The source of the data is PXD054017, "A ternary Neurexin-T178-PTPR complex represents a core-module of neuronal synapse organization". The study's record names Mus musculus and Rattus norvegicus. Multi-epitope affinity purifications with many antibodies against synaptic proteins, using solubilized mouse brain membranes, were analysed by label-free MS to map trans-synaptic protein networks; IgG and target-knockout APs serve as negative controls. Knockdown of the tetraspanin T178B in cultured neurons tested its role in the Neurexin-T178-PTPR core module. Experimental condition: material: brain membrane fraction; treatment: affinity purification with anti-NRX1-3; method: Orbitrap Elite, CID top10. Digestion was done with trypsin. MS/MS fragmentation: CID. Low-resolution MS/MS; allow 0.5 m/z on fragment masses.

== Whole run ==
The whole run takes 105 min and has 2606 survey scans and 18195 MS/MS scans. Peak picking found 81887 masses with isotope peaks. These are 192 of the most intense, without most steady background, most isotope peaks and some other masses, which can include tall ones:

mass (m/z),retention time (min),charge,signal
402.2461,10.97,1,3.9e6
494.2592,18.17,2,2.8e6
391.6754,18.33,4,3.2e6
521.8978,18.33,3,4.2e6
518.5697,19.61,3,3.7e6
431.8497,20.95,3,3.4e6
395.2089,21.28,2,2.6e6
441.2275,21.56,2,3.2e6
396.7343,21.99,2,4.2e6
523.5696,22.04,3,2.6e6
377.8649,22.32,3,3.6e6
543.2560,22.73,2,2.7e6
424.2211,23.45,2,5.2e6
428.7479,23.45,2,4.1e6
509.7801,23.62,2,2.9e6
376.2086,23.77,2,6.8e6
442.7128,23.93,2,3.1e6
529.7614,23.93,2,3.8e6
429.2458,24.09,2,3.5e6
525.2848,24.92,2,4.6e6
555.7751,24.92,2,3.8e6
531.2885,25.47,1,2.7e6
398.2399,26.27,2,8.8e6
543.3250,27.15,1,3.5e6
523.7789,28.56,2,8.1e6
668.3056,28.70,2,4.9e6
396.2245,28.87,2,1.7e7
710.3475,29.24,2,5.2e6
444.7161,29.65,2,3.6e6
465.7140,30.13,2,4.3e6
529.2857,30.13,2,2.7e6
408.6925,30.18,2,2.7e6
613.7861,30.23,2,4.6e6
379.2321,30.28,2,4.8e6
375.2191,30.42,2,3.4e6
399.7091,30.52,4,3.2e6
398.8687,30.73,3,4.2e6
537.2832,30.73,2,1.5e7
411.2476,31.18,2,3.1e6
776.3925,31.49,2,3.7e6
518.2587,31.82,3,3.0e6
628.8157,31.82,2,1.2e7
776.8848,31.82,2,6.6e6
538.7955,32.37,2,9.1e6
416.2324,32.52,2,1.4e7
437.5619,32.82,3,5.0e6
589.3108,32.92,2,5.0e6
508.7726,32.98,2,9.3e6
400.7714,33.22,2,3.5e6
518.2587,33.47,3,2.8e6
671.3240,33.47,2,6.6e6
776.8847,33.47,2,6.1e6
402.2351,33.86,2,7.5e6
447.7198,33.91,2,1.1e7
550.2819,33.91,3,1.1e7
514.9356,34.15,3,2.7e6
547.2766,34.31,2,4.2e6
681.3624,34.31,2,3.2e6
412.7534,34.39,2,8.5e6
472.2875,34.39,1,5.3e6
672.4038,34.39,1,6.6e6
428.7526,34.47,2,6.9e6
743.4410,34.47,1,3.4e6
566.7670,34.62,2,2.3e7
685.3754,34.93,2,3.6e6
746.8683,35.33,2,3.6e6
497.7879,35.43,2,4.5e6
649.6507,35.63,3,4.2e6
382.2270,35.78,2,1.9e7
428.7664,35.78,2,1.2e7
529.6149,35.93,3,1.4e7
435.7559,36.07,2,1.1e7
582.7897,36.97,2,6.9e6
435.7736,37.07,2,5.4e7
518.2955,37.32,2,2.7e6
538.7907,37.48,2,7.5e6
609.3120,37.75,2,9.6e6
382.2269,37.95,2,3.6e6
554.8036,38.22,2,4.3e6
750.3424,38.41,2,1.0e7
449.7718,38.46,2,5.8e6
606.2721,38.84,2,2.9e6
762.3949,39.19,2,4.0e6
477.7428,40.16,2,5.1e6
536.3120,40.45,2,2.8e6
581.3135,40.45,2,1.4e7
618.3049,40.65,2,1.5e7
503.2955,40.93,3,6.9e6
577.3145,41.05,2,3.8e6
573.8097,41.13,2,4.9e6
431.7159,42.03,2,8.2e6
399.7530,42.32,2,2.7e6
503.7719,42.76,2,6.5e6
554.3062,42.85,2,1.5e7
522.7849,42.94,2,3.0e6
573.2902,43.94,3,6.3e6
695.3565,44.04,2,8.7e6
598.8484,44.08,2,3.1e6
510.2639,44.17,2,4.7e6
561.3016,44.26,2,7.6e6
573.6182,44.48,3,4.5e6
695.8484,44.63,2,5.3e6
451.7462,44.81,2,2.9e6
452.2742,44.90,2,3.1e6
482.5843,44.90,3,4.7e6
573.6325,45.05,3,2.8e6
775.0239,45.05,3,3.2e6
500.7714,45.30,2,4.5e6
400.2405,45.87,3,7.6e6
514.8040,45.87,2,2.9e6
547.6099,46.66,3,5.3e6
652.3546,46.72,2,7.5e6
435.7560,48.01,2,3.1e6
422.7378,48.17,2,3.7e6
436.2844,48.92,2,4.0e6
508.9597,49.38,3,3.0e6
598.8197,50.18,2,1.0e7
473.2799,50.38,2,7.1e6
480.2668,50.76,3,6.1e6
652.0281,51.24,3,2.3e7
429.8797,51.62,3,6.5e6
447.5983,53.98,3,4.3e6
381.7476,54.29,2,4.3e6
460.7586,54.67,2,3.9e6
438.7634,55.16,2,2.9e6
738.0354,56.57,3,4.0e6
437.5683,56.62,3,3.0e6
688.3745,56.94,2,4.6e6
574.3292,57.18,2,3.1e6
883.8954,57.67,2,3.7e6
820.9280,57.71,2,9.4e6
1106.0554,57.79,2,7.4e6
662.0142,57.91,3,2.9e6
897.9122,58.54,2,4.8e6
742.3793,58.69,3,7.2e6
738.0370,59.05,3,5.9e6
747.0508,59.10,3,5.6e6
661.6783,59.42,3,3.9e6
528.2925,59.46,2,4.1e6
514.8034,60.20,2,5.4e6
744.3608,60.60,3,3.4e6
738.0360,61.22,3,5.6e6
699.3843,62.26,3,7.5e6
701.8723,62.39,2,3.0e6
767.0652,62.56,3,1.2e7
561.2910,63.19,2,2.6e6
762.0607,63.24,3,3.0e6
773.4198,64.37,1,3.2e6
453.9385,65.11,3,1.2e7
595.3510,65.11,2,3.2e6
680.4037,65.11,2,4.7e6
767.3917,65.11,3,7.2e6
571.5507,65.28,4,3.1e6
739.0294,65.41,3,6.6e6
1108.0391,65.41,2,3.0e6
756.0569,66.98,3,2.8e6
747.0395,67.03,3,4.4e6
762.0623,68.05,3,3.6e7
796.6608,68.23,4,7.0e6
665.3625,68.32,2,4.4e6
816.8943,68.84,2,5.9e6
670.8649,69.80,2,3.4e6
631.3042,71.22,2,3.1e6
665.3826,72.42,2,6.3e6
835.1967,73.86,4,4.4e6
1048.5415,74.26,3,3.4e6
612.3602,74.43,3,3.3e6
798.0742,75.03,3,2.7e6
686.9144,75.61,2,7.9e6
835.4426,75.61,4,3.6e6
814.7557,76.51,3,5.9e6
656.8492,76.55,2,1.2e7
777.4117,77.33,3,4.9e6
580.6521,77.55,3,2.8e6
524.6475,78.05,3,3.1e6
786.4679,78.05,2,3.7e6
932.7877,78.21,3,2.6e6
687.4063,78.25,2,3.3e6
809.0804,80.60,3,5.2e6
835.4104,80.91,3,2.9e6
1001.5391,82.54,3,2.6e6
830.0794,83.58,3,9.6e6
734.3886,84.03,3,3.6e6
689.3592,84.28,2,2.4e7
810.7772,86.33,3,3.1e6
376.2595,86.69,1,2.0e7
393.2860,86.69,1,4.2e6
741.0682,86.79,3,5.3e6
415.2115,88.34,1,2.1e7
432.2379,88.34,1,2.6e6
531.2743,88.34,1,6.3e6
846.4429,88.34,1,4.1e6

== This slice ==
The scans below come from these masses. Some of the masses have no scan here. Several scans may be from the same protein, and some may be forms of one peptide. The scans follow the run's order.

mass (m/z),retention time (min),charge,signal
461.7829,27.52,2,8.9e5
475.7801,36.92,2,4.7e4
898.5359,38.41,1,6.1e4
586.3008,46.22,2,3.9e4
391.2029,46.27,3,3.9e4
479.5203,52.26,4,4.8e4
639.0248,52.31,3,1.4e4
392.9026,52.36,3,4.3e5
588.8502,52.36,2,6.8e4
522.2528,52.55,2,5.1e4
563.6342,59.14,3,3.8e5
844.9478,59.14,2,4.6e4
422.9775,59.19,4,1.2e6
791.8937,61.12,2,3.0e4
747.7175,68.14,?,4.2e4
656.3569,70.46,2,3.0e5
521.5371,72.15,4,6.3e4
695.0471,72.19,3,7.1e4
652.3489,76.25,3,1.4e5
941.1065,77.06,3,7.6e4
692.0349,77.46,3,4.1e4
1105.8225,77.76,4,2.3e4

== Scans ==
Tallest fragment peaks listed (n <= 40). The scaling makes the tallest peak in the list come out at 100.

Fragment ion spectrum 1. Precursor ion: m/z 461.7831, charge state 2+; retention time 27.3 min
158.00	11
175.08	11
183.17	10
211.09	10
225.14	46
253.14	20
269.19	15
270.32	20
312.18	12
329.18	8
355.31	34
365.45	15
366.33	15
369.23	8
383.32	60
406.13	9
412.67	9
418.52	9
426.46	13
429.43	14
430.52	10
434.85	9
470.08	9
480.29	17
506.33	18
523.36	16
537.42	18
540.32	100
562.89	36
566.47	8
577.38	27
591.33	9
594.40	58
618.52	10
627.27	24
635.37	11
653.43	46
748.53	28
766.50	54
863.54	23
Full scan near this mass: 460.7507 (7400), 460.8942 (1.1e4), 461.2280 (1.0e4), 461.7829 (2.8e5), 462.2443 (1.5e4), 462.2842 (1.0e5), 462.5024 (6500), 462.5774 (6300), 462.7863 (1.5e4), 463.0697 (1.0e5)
Candidate: RLLPGGPGR
Certainty: near certain
Next best: none found
Source protein: Transmembrane protein 178A (Tmem178a, Q9CZ16)
Ion assignments: 540.32 [y6], 383.32 [b3], 594.40 [b6], 766.50 [y8], 653.43 [y7], 355.31 [a3], 748.53 [b8], 577.38 [b6-NH3], 253.14 [b2-NH3], 270.32 [b2], 537.42 [b5], 480.29 [b4], 312.18 [y3-NH3], 175.08 [y1], 329.18 [y3], 369.23 [y4-NH3]

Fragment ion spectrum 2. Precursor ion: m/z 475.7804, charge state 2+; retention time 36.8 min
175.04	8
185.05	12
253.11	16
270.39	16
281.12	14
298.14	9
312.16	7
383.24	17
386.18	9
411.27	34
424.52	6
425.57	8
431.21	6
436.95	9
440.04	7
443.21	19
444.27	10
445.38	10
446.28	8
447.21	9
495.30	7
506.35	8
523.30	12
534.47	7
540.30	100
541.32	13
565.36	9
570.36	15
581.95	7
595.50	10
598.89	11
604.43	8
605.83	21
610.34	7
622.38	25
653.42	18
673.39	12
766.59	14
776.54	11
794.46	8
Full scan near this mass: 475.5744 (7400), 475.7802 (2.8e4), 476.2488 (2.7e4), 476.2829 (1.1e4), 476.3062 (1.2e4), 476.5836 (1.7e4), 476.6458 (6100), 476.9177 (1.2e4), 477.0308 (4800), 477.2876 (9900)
Against scan 1, the neutral mass is about 27.99 Da heavier. Shared peaks include scan 1's y1, y6, y7 and y8. Moved by the same mass: that scan's b2 to 298.14, b3 to 411.27, b5 to 565.36, b6 to 622.38, b8 to 776.54.
Candidate: [Formyl]-RLLPGGPGR
Certainty: very likely
Next best: none found
Source protein: Transmembrane protein 178A (Tmem178a, Q9CZ16)
Ion assignments: 540.30 [y6], 411.27 [b3], 622.38 [b6], 443.21 [y5], 653.42 [y7], 383.24 [a3], 281.12 [b2-NH3], 766.59 [y8], 541.32 [y6 isotope], 185.05 [b1], 523.30 [y6-NH3], 776.54 [b8], 565.36 [b5], 298.14 [b2], 386.18 [y4], 175.04 [y1], 604.43 [b6-H2O], 312.16 [y3-NH3]

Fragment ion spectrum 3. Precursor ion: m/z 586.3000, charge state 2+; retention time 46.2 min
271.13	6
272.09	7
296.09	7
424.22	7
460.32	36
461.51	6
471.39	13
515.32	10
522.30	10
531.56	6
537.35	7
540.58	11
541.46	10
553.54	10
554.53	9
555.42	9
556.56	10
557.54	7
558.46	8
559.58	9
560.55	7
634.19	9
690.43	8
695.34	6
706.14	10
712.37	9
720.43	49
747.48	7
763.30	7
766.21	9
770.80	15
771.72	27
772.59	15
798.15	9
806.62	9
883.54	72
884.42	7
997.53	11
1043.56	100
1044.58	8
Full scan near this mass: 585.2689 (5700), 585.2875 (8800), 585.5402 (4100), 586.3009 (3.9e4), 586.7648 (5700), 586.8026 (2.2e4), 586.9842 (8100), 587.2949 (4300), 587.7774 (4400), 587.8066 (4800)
Candidate: KC[Carbamidomethyl]YFLGIDR
Certainty: near certain
Next best: none found
Source protein: Transmembrane protein 178A (Tmem178a, Q9CZ16)
Ion assignments: 1043.56 [y8], 883.54 [y7], 720.43 [y6], 460.32 [y4], 997.53 [b8], 522.30 [y8++], 555.42 [y5-H2O], 712.37 [b5], 1044.58 [y8 isotope], 884.42 [y7 isotope], 424.22 [a3], 695.34 [b5-NH3], 271.13 [b2-H2O], 461.51 [y4 isotope]

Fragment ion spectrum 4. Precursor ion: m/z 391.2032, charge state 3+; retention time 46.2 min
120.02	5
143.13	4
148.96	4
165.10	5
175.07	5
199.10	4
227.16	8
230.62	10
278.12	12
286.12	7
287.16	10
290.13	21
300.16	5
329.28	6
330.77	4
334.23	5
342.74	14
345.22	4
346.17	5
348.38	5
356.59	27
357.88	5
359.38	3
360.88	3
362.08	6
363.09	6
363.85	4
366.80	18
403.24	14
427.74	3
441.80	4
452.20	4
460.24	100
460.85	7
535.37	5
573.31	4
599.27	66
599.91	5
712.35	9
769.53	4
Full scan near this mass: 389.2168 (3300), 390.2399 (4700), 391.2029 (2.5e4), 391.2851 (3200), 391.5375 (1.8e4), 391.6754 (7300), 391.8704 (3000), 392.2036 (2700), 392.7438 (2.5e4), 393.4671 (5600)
Candidate: KC[Carbamidomethyl]YFLGIDR
Certainty: near certain
Next best: none found
Source protein: Transmembrane protein 178A (Tmem178a, Q9CZ16)
Ion assignments: 460.24 [y4], 599.27 [b4], 356.59 [b5++], 290.13 [y2], 403.24 [y3], 278.12 [y5-H2O++], 287.16 [y5++], 230.62 [y4++], 712.35 [b5], 300.16 [b4++], 120.02 [immonium F], 175.07 [y1], 441.80 [b7++], 452.20 [b3], 573.31 [y5], 360.88 [y6++]

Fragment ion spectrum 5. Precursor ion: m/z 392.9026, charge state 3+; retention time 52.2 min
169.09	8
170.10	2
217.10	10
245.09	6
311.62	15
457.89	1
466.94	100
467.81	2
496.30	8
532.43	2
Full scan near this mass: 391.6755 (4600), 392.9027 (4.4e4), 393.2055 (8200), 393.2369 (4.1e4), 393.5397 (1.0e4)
Candidate: LMPLSHLPLR
Certainty: toss-up
Next best: none found
Source protein: Transmembrane protein 178A (Tmem178a, Q9CZ16), if the peptide is right
Ion assignments: 466.94 [y8++], 311.62 [y8+++], 217.10 [a2], 245.09 [b2]

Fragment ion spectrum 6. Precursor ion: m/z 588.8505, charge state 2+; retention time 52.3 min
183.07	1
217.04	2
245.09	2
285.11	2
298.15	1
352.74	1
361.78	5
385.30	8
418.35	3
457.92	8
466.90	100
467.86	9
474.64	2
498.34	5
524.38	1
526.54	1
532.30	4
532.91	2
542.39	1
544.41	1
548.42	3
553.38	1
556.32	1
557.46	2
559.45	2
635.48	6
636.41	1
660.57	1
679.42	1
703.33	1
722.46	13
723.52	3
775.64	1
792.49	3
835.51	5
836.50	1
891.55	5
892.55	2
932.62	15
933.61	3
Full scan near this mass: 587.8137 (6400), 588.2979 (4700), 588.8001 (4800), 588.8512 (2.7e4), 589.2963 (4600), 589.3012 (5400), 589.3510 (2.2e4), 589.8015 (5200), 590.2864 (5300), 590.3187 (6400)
Candidate: LMPLSHLPLR
Certainty: near certain
Next best: none found
Source protein: Transmembrane protein 178A (Tmem178a, Q9CZ16)
Ion assignments: 466.90 [y8++], 932.62 [y8], 722.46 [y6], 457.92 [y8-H2O++], 385.30 [y3], 635.48 [y5], 361.78 [y6++], 498.34 [y4], 835.51 [y7], 532.30 [y9++], 933.61 [y8 isotope], 418.35 [y7++], 723.52 [y6 isotope], 792.49 [b7], 217.04 [a2], 636.41 [y5 isotope], 836.50 [y7 isotope], 679.42 [b6]

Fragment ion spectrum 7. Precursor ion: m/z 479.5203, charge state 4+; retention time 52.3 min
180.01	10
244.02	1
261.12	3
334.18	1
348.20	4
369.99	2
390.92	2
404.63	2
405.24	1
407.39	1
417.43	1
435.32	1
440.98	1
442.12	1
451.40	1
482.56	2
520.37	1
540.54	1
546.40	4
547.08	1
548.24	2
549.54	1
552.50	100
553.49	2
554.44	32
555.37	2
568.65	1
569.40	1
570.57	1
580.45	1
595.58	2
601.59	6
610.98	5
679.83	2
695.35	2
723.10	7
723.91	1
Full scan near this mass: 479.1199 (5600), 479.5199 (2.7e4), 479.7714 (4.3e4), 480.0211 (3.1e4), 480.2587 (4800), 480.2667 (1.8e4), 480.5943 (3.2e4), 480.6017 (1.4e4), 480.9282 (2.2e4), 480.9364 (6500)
Candidate: LM[Oxidation]PLSHLPLRDSPPLGR
Certainty: near certain
Next best: none found
Source protein: Transmembrane protein 178A (Tmem178a, Q9CZ16)
Ion assignments: 552.50 [y15+++], 554.44 [y10++], 180.01 [b3++], 723.10 [y13++], 610.98 [y11++], 348.20 [b6++], 261.12 [b2], 404.63 [b7++]

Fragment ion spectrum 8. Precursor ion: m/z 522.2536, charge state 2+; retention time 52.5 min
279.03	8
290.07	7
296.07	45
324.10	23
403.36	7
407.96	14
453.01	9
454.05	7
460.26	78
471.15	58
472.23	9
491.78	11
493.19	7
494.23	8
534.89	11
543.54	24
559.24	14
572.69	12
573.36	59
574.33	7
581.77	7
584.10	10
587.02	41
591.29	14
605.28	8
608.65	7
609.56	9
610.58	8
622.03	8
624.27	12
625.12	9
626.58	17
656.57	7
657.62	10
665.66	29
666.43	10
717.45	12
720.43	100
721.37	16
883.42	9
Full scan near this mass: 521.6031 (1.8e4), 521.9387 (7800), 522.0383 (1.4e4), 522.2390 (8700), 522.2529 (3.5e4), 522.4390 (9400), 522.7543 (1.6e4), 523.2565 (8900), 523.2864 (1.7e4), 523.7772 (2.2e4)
Against scan 3, the neutral mass is about 128.09 Da lighter. Recurring here: scan 3's y4, y6 and y7.
Candidate: C[Carbamidomethyl]YFLGIDR
Certainty: near certain
Next best: none found
Source protein: Transmembrane protein 178A (Tmem178a, Q9CZ16)
Ion assignments: 720.43 [y6], 460.26 [y4], 573.36 [y5], 471.15 [b3], 296.07 [a2], 324.10 [b2], 721.37 [y6 isotope], 472.23 [b3 isotope], 883.42 [y7], 403.36 [y3], 290.07 [y2], 574.33 [y5 isotope]

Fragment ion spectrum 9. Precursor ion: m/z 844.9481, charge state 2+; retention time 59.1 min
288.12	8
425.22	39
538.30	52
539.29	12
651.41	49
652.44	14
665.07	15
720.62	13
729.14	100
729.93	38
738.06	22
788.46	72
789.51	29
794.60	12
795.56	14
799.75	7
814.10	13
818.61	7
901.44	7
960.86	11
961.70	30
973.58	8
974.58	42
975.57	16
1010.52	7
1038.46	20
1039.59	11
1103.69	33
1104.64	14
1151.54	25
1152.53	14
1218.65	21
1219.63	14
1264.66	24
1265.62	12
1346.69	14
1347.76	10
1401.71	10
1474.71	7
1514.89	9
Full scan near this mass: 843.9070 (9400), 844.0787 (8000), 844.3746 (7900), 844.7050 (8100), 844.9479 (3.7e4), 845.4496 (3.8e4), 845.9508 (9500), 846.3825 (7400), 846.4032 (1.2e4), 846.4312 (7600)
Candidate: TIQQDEWHLLHLR
Certainty: near certain
Next best: none found
Source protein: Transmembrane protein 178A (Tmem178a, Q9CZ16)
Ion assignments: 729.14 [y11-H2O++], 788.46 [y6], 538.30 [y4], 651.41 [y5], 974.58 [y7], 425.22 [y3], 1103.69 [y8], 789.51 [y6 isotope], 1151.54 [b9], 1264.66 [b10], 738.06 [y11++], 1218.65 [y9], 1038.46 [b8], 975.57 [y7 isotope], 665.07 [y10-H2O++], 652.44 [y5 isotope], 1346.69 [y10], 1219.63 [y9 isotope], 1104.64 [y8 isotope], 1152.53 [b9 isotope], 539.29 [y4 isotope], 794.60 [y12++], 1265.62 [b10 isotope], 1039.59 [b8 isotope], 1401.71 [b11], 1347.76 [y10 isotope], 1514.89 [b12], 288.12 [y2], 1474.71 [y11], 1010.52 [a8], 901.44 [b7]

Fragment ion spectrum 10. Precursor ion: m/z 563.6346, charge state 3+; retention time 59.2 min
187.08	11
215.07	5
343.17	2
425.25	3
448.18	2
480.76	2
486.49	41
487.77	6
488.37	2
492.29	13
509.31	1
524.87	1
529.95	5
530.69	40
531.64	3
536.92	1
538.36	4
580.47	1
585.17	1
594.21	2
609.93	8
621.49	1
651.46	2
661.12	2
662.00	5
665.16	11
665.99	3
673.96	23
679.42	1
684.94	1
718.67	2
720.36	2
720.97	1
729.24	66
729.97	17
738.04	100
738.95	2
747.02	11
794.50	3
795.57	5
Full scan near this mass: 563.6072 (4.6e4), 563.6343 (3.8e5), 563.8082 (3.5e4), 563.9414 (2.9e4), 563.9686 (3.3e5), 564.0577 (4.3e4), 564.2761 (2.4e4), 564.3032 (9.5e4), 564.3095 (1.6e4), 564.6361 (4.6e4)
The same neutral mass as scan 9, in a different charge state and at about the same time. Shared peaks include scan 9's y3, y4, y11++ and y12++.
Candidate: TIQQDEWHLLHLR
Certainty: near certain
Next best: none found
Source protein: Transmembrane protein 178A (Tmem178a, Q9CZ16)
Ion assignments: 738.04 [y11++], 486.49 [y11-H2O+++], 673.96 [y10++], 492.29 [y11+++], 665.16 [y10-H2O++ or y10-NH3++], 187.08 [a2], 609.93 [y9++], 487.77 [y7++], 215.07 [b2], 529.95 [y12+++], 538.36 [y4], 425.25 [y3], 794.50 [y12++]

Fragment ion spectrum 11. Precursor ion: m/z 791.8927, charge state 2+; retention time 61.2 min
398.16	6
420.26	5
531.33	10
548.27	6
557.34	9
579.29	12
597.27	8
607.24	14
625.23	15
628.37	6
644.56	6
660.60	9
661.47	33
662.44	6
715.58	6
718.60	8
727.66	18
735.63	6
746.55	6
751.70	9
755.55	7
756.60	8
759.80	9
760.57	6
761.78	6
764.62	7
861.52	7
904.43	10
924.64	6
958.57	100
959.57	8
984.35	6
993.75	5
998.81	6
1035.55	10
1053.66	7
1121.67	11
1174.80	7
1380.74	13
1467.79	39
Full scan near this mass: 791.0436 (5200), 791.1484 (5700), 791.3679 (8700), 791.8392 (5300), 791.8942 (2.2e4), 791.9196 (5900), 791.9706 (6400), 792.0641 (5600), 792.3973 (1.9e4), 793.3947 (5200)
Candidate: [Formyl]-SSGTSYPDVLKC[Carbamidomethyl]LK
Certainty: toss-up
Next best: S[Formyl]SGTSYPDVLKC[Carbamidomethyl]LK - long shot; SS[Formyl]GTSYPDVLKC[Carbamidomethyl]LK - long shot
Source protein: Serine protease 1 (PRSS1, P00760, Bos taurus), a common contaminant
Ion assignments under the best match: 1467.79 [y13], 661.47 [y5], 1380.74 [y12], 904.43 [b9-H2O], 531.33 [y4-NH3], 1035.55 [b10], 548.27 [y4], 644.56 [y5-NH3]

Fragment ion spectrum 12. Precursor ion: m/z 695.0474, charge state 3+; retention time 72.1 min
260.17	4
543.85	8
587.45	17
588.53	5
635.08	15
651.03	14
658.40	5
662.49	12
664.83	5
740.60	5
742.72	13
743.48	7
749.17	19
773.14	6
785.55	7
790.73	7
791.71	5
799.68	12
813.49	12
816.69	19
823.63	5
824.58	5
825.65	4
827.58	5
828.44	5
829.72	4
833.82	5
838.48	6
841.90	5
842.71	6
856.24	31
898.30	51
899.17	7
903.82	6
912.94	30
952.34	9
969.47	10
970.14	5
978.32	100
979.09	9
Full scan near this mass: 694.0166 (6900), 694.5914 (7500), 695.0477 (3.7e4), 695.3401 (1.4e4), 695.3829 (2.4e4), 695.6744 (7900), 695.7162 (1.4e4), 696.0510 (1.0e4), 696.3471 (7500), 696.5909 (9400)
Candidate: KC[Carbamidomethyl]YFLGIDRDIDTLILK
Certainty: near certain
Next best: none found
Source protein: Transmembrane protein 178A (Tmem178a, Q9CZ16)
Ion assignments: 978.32 [y16++], 898.30 [y15++], 856.24 [b14++], 912.94 [b15++], 749.17 [b12++], 816.69 [y14++], 587.45 [y5], 635.08 [b10++], 742.72 [y13++], 799.68 [b13++], 543.85 [y9++], 588.53 [y5 isotope], 260.17 [y2]

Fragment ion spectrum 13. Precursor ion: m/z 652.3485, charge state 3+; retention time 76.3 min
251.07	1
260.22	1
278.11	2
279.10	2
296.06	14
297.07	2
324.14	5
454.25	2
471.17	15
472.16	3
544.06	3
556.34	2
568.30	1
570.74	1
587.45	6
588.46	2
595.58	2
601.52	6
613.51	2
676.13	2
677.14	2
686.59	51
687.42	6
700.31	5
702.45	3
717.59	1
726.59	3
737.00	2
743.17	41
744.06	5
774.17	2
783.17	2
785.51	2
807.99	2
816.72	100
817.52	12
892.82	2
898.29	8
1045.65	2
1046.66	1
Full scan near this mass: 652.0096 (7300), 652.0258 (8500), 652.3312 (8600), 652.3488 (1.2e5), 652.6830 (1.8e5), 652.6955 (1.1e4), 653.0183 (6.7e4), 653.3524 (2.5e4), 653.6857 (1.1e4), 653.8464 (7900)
Against scan 12, this peptide measures about 128.10 Da lighter. Recurring here: scan 12's y5, y9++, y13++, y14++ and y15++.
Candidate: C[Carbamidomethyl]YFLGIDRDIDTLILK
Certainty: near certain
Next best: none found
Source protein: Transmembrane protein 178A (Tmem178a, Q9CZ16)
Ion assignments: 816.72 [y14++], 686.59 [y12++], 743.17 [y13++], 471.17 [b3], 296.06 [a2], 898.29 [y15++], 587.45 [y5], 601.52 [y10++], 324.14 [b2], 472.16 [b3 isotope], 544.06 [y9++], 702.45 [y6], 588.46 [y5 isotope], 556.34 [a4]

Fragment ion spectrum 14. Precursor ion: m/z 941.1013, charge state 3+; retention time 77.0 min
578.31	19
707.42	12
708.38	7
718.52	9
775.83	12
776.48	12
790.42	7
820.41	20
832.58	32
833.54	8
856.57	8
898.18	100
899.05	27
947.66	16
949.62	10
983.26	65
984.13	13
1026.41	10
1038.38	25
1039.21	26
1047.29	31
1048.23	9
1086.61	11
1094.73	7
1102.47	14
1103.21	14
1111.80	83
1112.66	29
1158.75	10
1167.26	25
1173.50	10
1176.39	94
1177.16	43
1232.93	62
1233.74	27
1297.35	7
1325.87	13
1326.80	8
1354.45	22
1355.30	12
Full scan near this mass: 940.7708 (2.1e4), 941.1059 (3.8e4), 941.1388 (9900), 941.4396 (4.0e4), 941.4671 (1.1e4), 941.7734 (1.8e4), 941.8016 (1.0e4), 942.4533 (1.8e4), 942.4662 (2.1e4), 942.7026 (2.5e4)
Candidate: IGGELEEQ[Deamidated]AVMLDDFSHELESTQSR
Certainty: likely
Next best: none found
Source protein: Syntaxin-6 (Stx6, Q9JKK1), if the peptide is right
Ion assignments: 898.18 [y15++], 1176.39 [y20++], 1111.80 [y19++], 983.26 [y17++], 1232.93 [y21++], 832.58 [y14++], 1047.29 [y18++], 1354.45 [y24++], 820.41 [y7], 578.31 [y5], 947.66 [y16++], 1103.21 [y19-H2O++], 707.42 [y6], 775.83 [y13++], 1086.61 [y9], 949.62 [y8], 1158.75 [b11], 1173.50 [y10], 718.52 [y12++], 1297.35 [y22++], 708.38 [y6 isotope]

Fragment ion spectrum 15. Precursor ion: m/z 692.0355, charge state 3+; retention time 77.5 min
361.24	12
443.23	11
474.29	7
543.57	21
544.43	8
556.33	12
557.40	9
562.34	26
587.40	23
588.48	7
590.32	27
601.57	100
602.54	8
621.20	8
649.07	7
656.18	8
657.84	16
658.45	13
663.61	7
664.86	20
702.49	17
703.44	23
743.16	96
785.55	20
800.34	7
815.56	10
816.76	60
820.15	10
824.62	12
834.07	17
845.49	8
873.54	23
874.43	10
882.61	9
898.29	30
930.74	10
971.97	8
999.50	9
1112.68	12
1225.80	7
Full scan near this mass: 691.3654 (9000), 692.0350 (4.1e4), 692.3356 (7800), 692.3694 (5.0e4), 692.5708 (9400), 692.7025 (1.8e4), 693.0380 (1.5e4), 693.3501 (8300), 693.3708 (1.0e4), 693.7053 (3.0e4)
Relative to scan 12, this peptide measures about 9.04 Da lighter. The peaks in common include that scan's y5, y13++, y14++ and y15++.
Candidate: KC[Trioxidation]YFLGIDRDIDTLILK
Certainty: toss-up
Next best: none found
Source protein: Transmembrane protein 178A (Tmem178a, Q9CZ16), if the peptide is right
Ion assignments: 601.57 [y10++], 743.16 [y13++], 816.76 [y14++], 898.29 [y15++], 590.32 [b4], 873.54 [b7], 587.40 [y5], 703.44 [b5], 702.49 [y6], 657.84 [y11++], 443.23 [b3], 815.56 [y7], 874.43 [b7 isotope], 930.74 [y8], 845.49 [a7], 649.07 [y11-H2O++], 588.48 [y5 isotope]

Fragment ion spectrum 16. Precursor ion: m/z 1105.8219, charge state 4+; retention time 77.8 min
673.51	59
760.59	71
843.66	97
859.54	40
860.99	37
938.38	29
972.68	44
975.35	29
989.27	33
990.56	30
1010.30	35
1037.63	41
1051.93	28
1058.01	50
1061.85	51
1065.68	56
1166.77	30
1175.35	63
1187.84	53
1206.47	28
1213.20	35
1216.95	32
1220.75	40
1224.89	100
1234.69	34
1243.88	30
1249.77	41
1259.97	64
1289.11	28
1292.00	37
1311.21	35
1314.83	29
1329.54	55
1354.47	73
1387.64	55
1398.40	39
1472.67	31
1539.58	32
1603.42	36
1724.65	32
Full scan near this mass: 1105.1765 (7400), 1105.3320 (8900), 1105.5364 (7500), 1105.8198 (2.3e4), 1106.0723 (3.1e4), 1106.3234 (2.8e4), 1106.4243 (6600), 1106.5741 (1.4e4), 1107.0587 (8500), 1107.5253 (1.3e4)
Candidate: ELQLANSHFIEEQQAQQQLIVEQQDEQLELVSGSIGVLK picked at isotope +1
Certainty: toss-up
Next best: ELQLANSHFIEEQQAQQQLIVEQQDEQ[Deamidated]LELVSGSIGVLK - long shot; ELQLAN[Deamidated]SHFIEEQQAQQQLIVEQQDEQLELVSGSIGVLK - long shot
Source protein: Syntaxin-6 (Stx6, Q9JKK1), if the peptide is right
Ion assignments under the best match: 1224.89 [b21++], 760.59 [y8], 1175.35 [b20++], 673.51 [y7], 972.68 [y10], 859.54 [y9], 1603.42 [b27++], 1213.20 [y22++], 1539.58 [b26++], 1724.65 [b29++], 1289.11 [b22++ or y34+++]

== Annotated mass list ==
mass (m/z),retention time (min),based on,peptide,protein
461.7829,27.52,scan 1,RLLPGGPGR,Tmem178a
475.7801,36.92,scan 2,[Formyl]-RLLPGGPGR,Tmem178a
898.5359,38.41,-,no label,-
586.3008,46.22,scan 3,KC[Carbamidomethyl]YFLGIDR,Tmem178a
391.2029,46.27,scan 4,KC[Carbamidomethyl]YFLGIDR,Tmem178a
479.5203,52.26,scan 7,LM[Oxidation]PLSHLPLRDSPPLGR,Tmem178a
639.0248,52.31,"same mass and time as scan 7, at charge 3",LM[Oxidation]PLSHLPLRDSPPLGR,Tmem178a
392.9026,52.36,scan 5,LMPLSHLPLR (uncertain),"Tmem178a, if the peptide is right"
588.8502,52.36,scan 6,LMPLSHLPLR,Tmem178a
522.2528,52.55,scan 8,C[Carbamidomethyl]YFLGIDR,Tmem178a
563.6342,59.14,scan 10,TIQQDEWHLLHLR,Tmem178a
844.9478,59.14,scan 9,TIQQDEWHLLHLR,Tmem178a
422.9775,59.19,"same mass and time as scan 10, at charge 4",TIQQDEWHLLHLR,Tmem178a
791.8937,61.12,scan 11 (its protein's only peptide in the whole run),[Formyl]-SSGTSYPDVLKC[Carbamidomethyl]LK (site uncertain),"PRSS1 of Bos taurus, a contaminant (rests on one peptide)"
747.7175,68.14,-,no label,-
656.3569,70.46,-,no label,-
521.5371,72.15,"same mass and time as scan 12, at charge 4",KC[Carbamidomethyl]YFLGIDRDIDTLILK,Tmem178a
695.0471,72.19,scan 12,KC[Carbamidomethyl]YFLGIDRDIDTLILK,Tmem178a
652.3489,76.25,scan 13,C[Carbamidomethyl]YFLGIDRDIDTLILK,Tmem178a
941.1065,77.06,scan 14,IGGELEEQ[Deamidated]AVMLDDFSHELESTQSR (uncertain),"Stx6, if the peptide is right"
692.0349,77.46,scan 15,KC[Trioxidation]YFLGIDRDIDTLILK (uncertain),"Tmem178a, if the peptide is right"
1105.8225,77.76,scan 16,ELQLANSHFIEEQQAQQQLIVEQQDEQLELVSGSIGVLK picked at isotope +1 (uncertain),"Stx6, if the peptide is right"

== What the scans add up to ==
- Scans 1, 2, 3, 4, 6, 7, 8, 9, 10, 12 and 13: 8 peptides of Transmembrane protein 178A (Tmem178a, Q9CZ16). These scans cover residues 59-84, 117-133 and 162-174 of its 297 residues. Scans 5 and 15 may belong here too.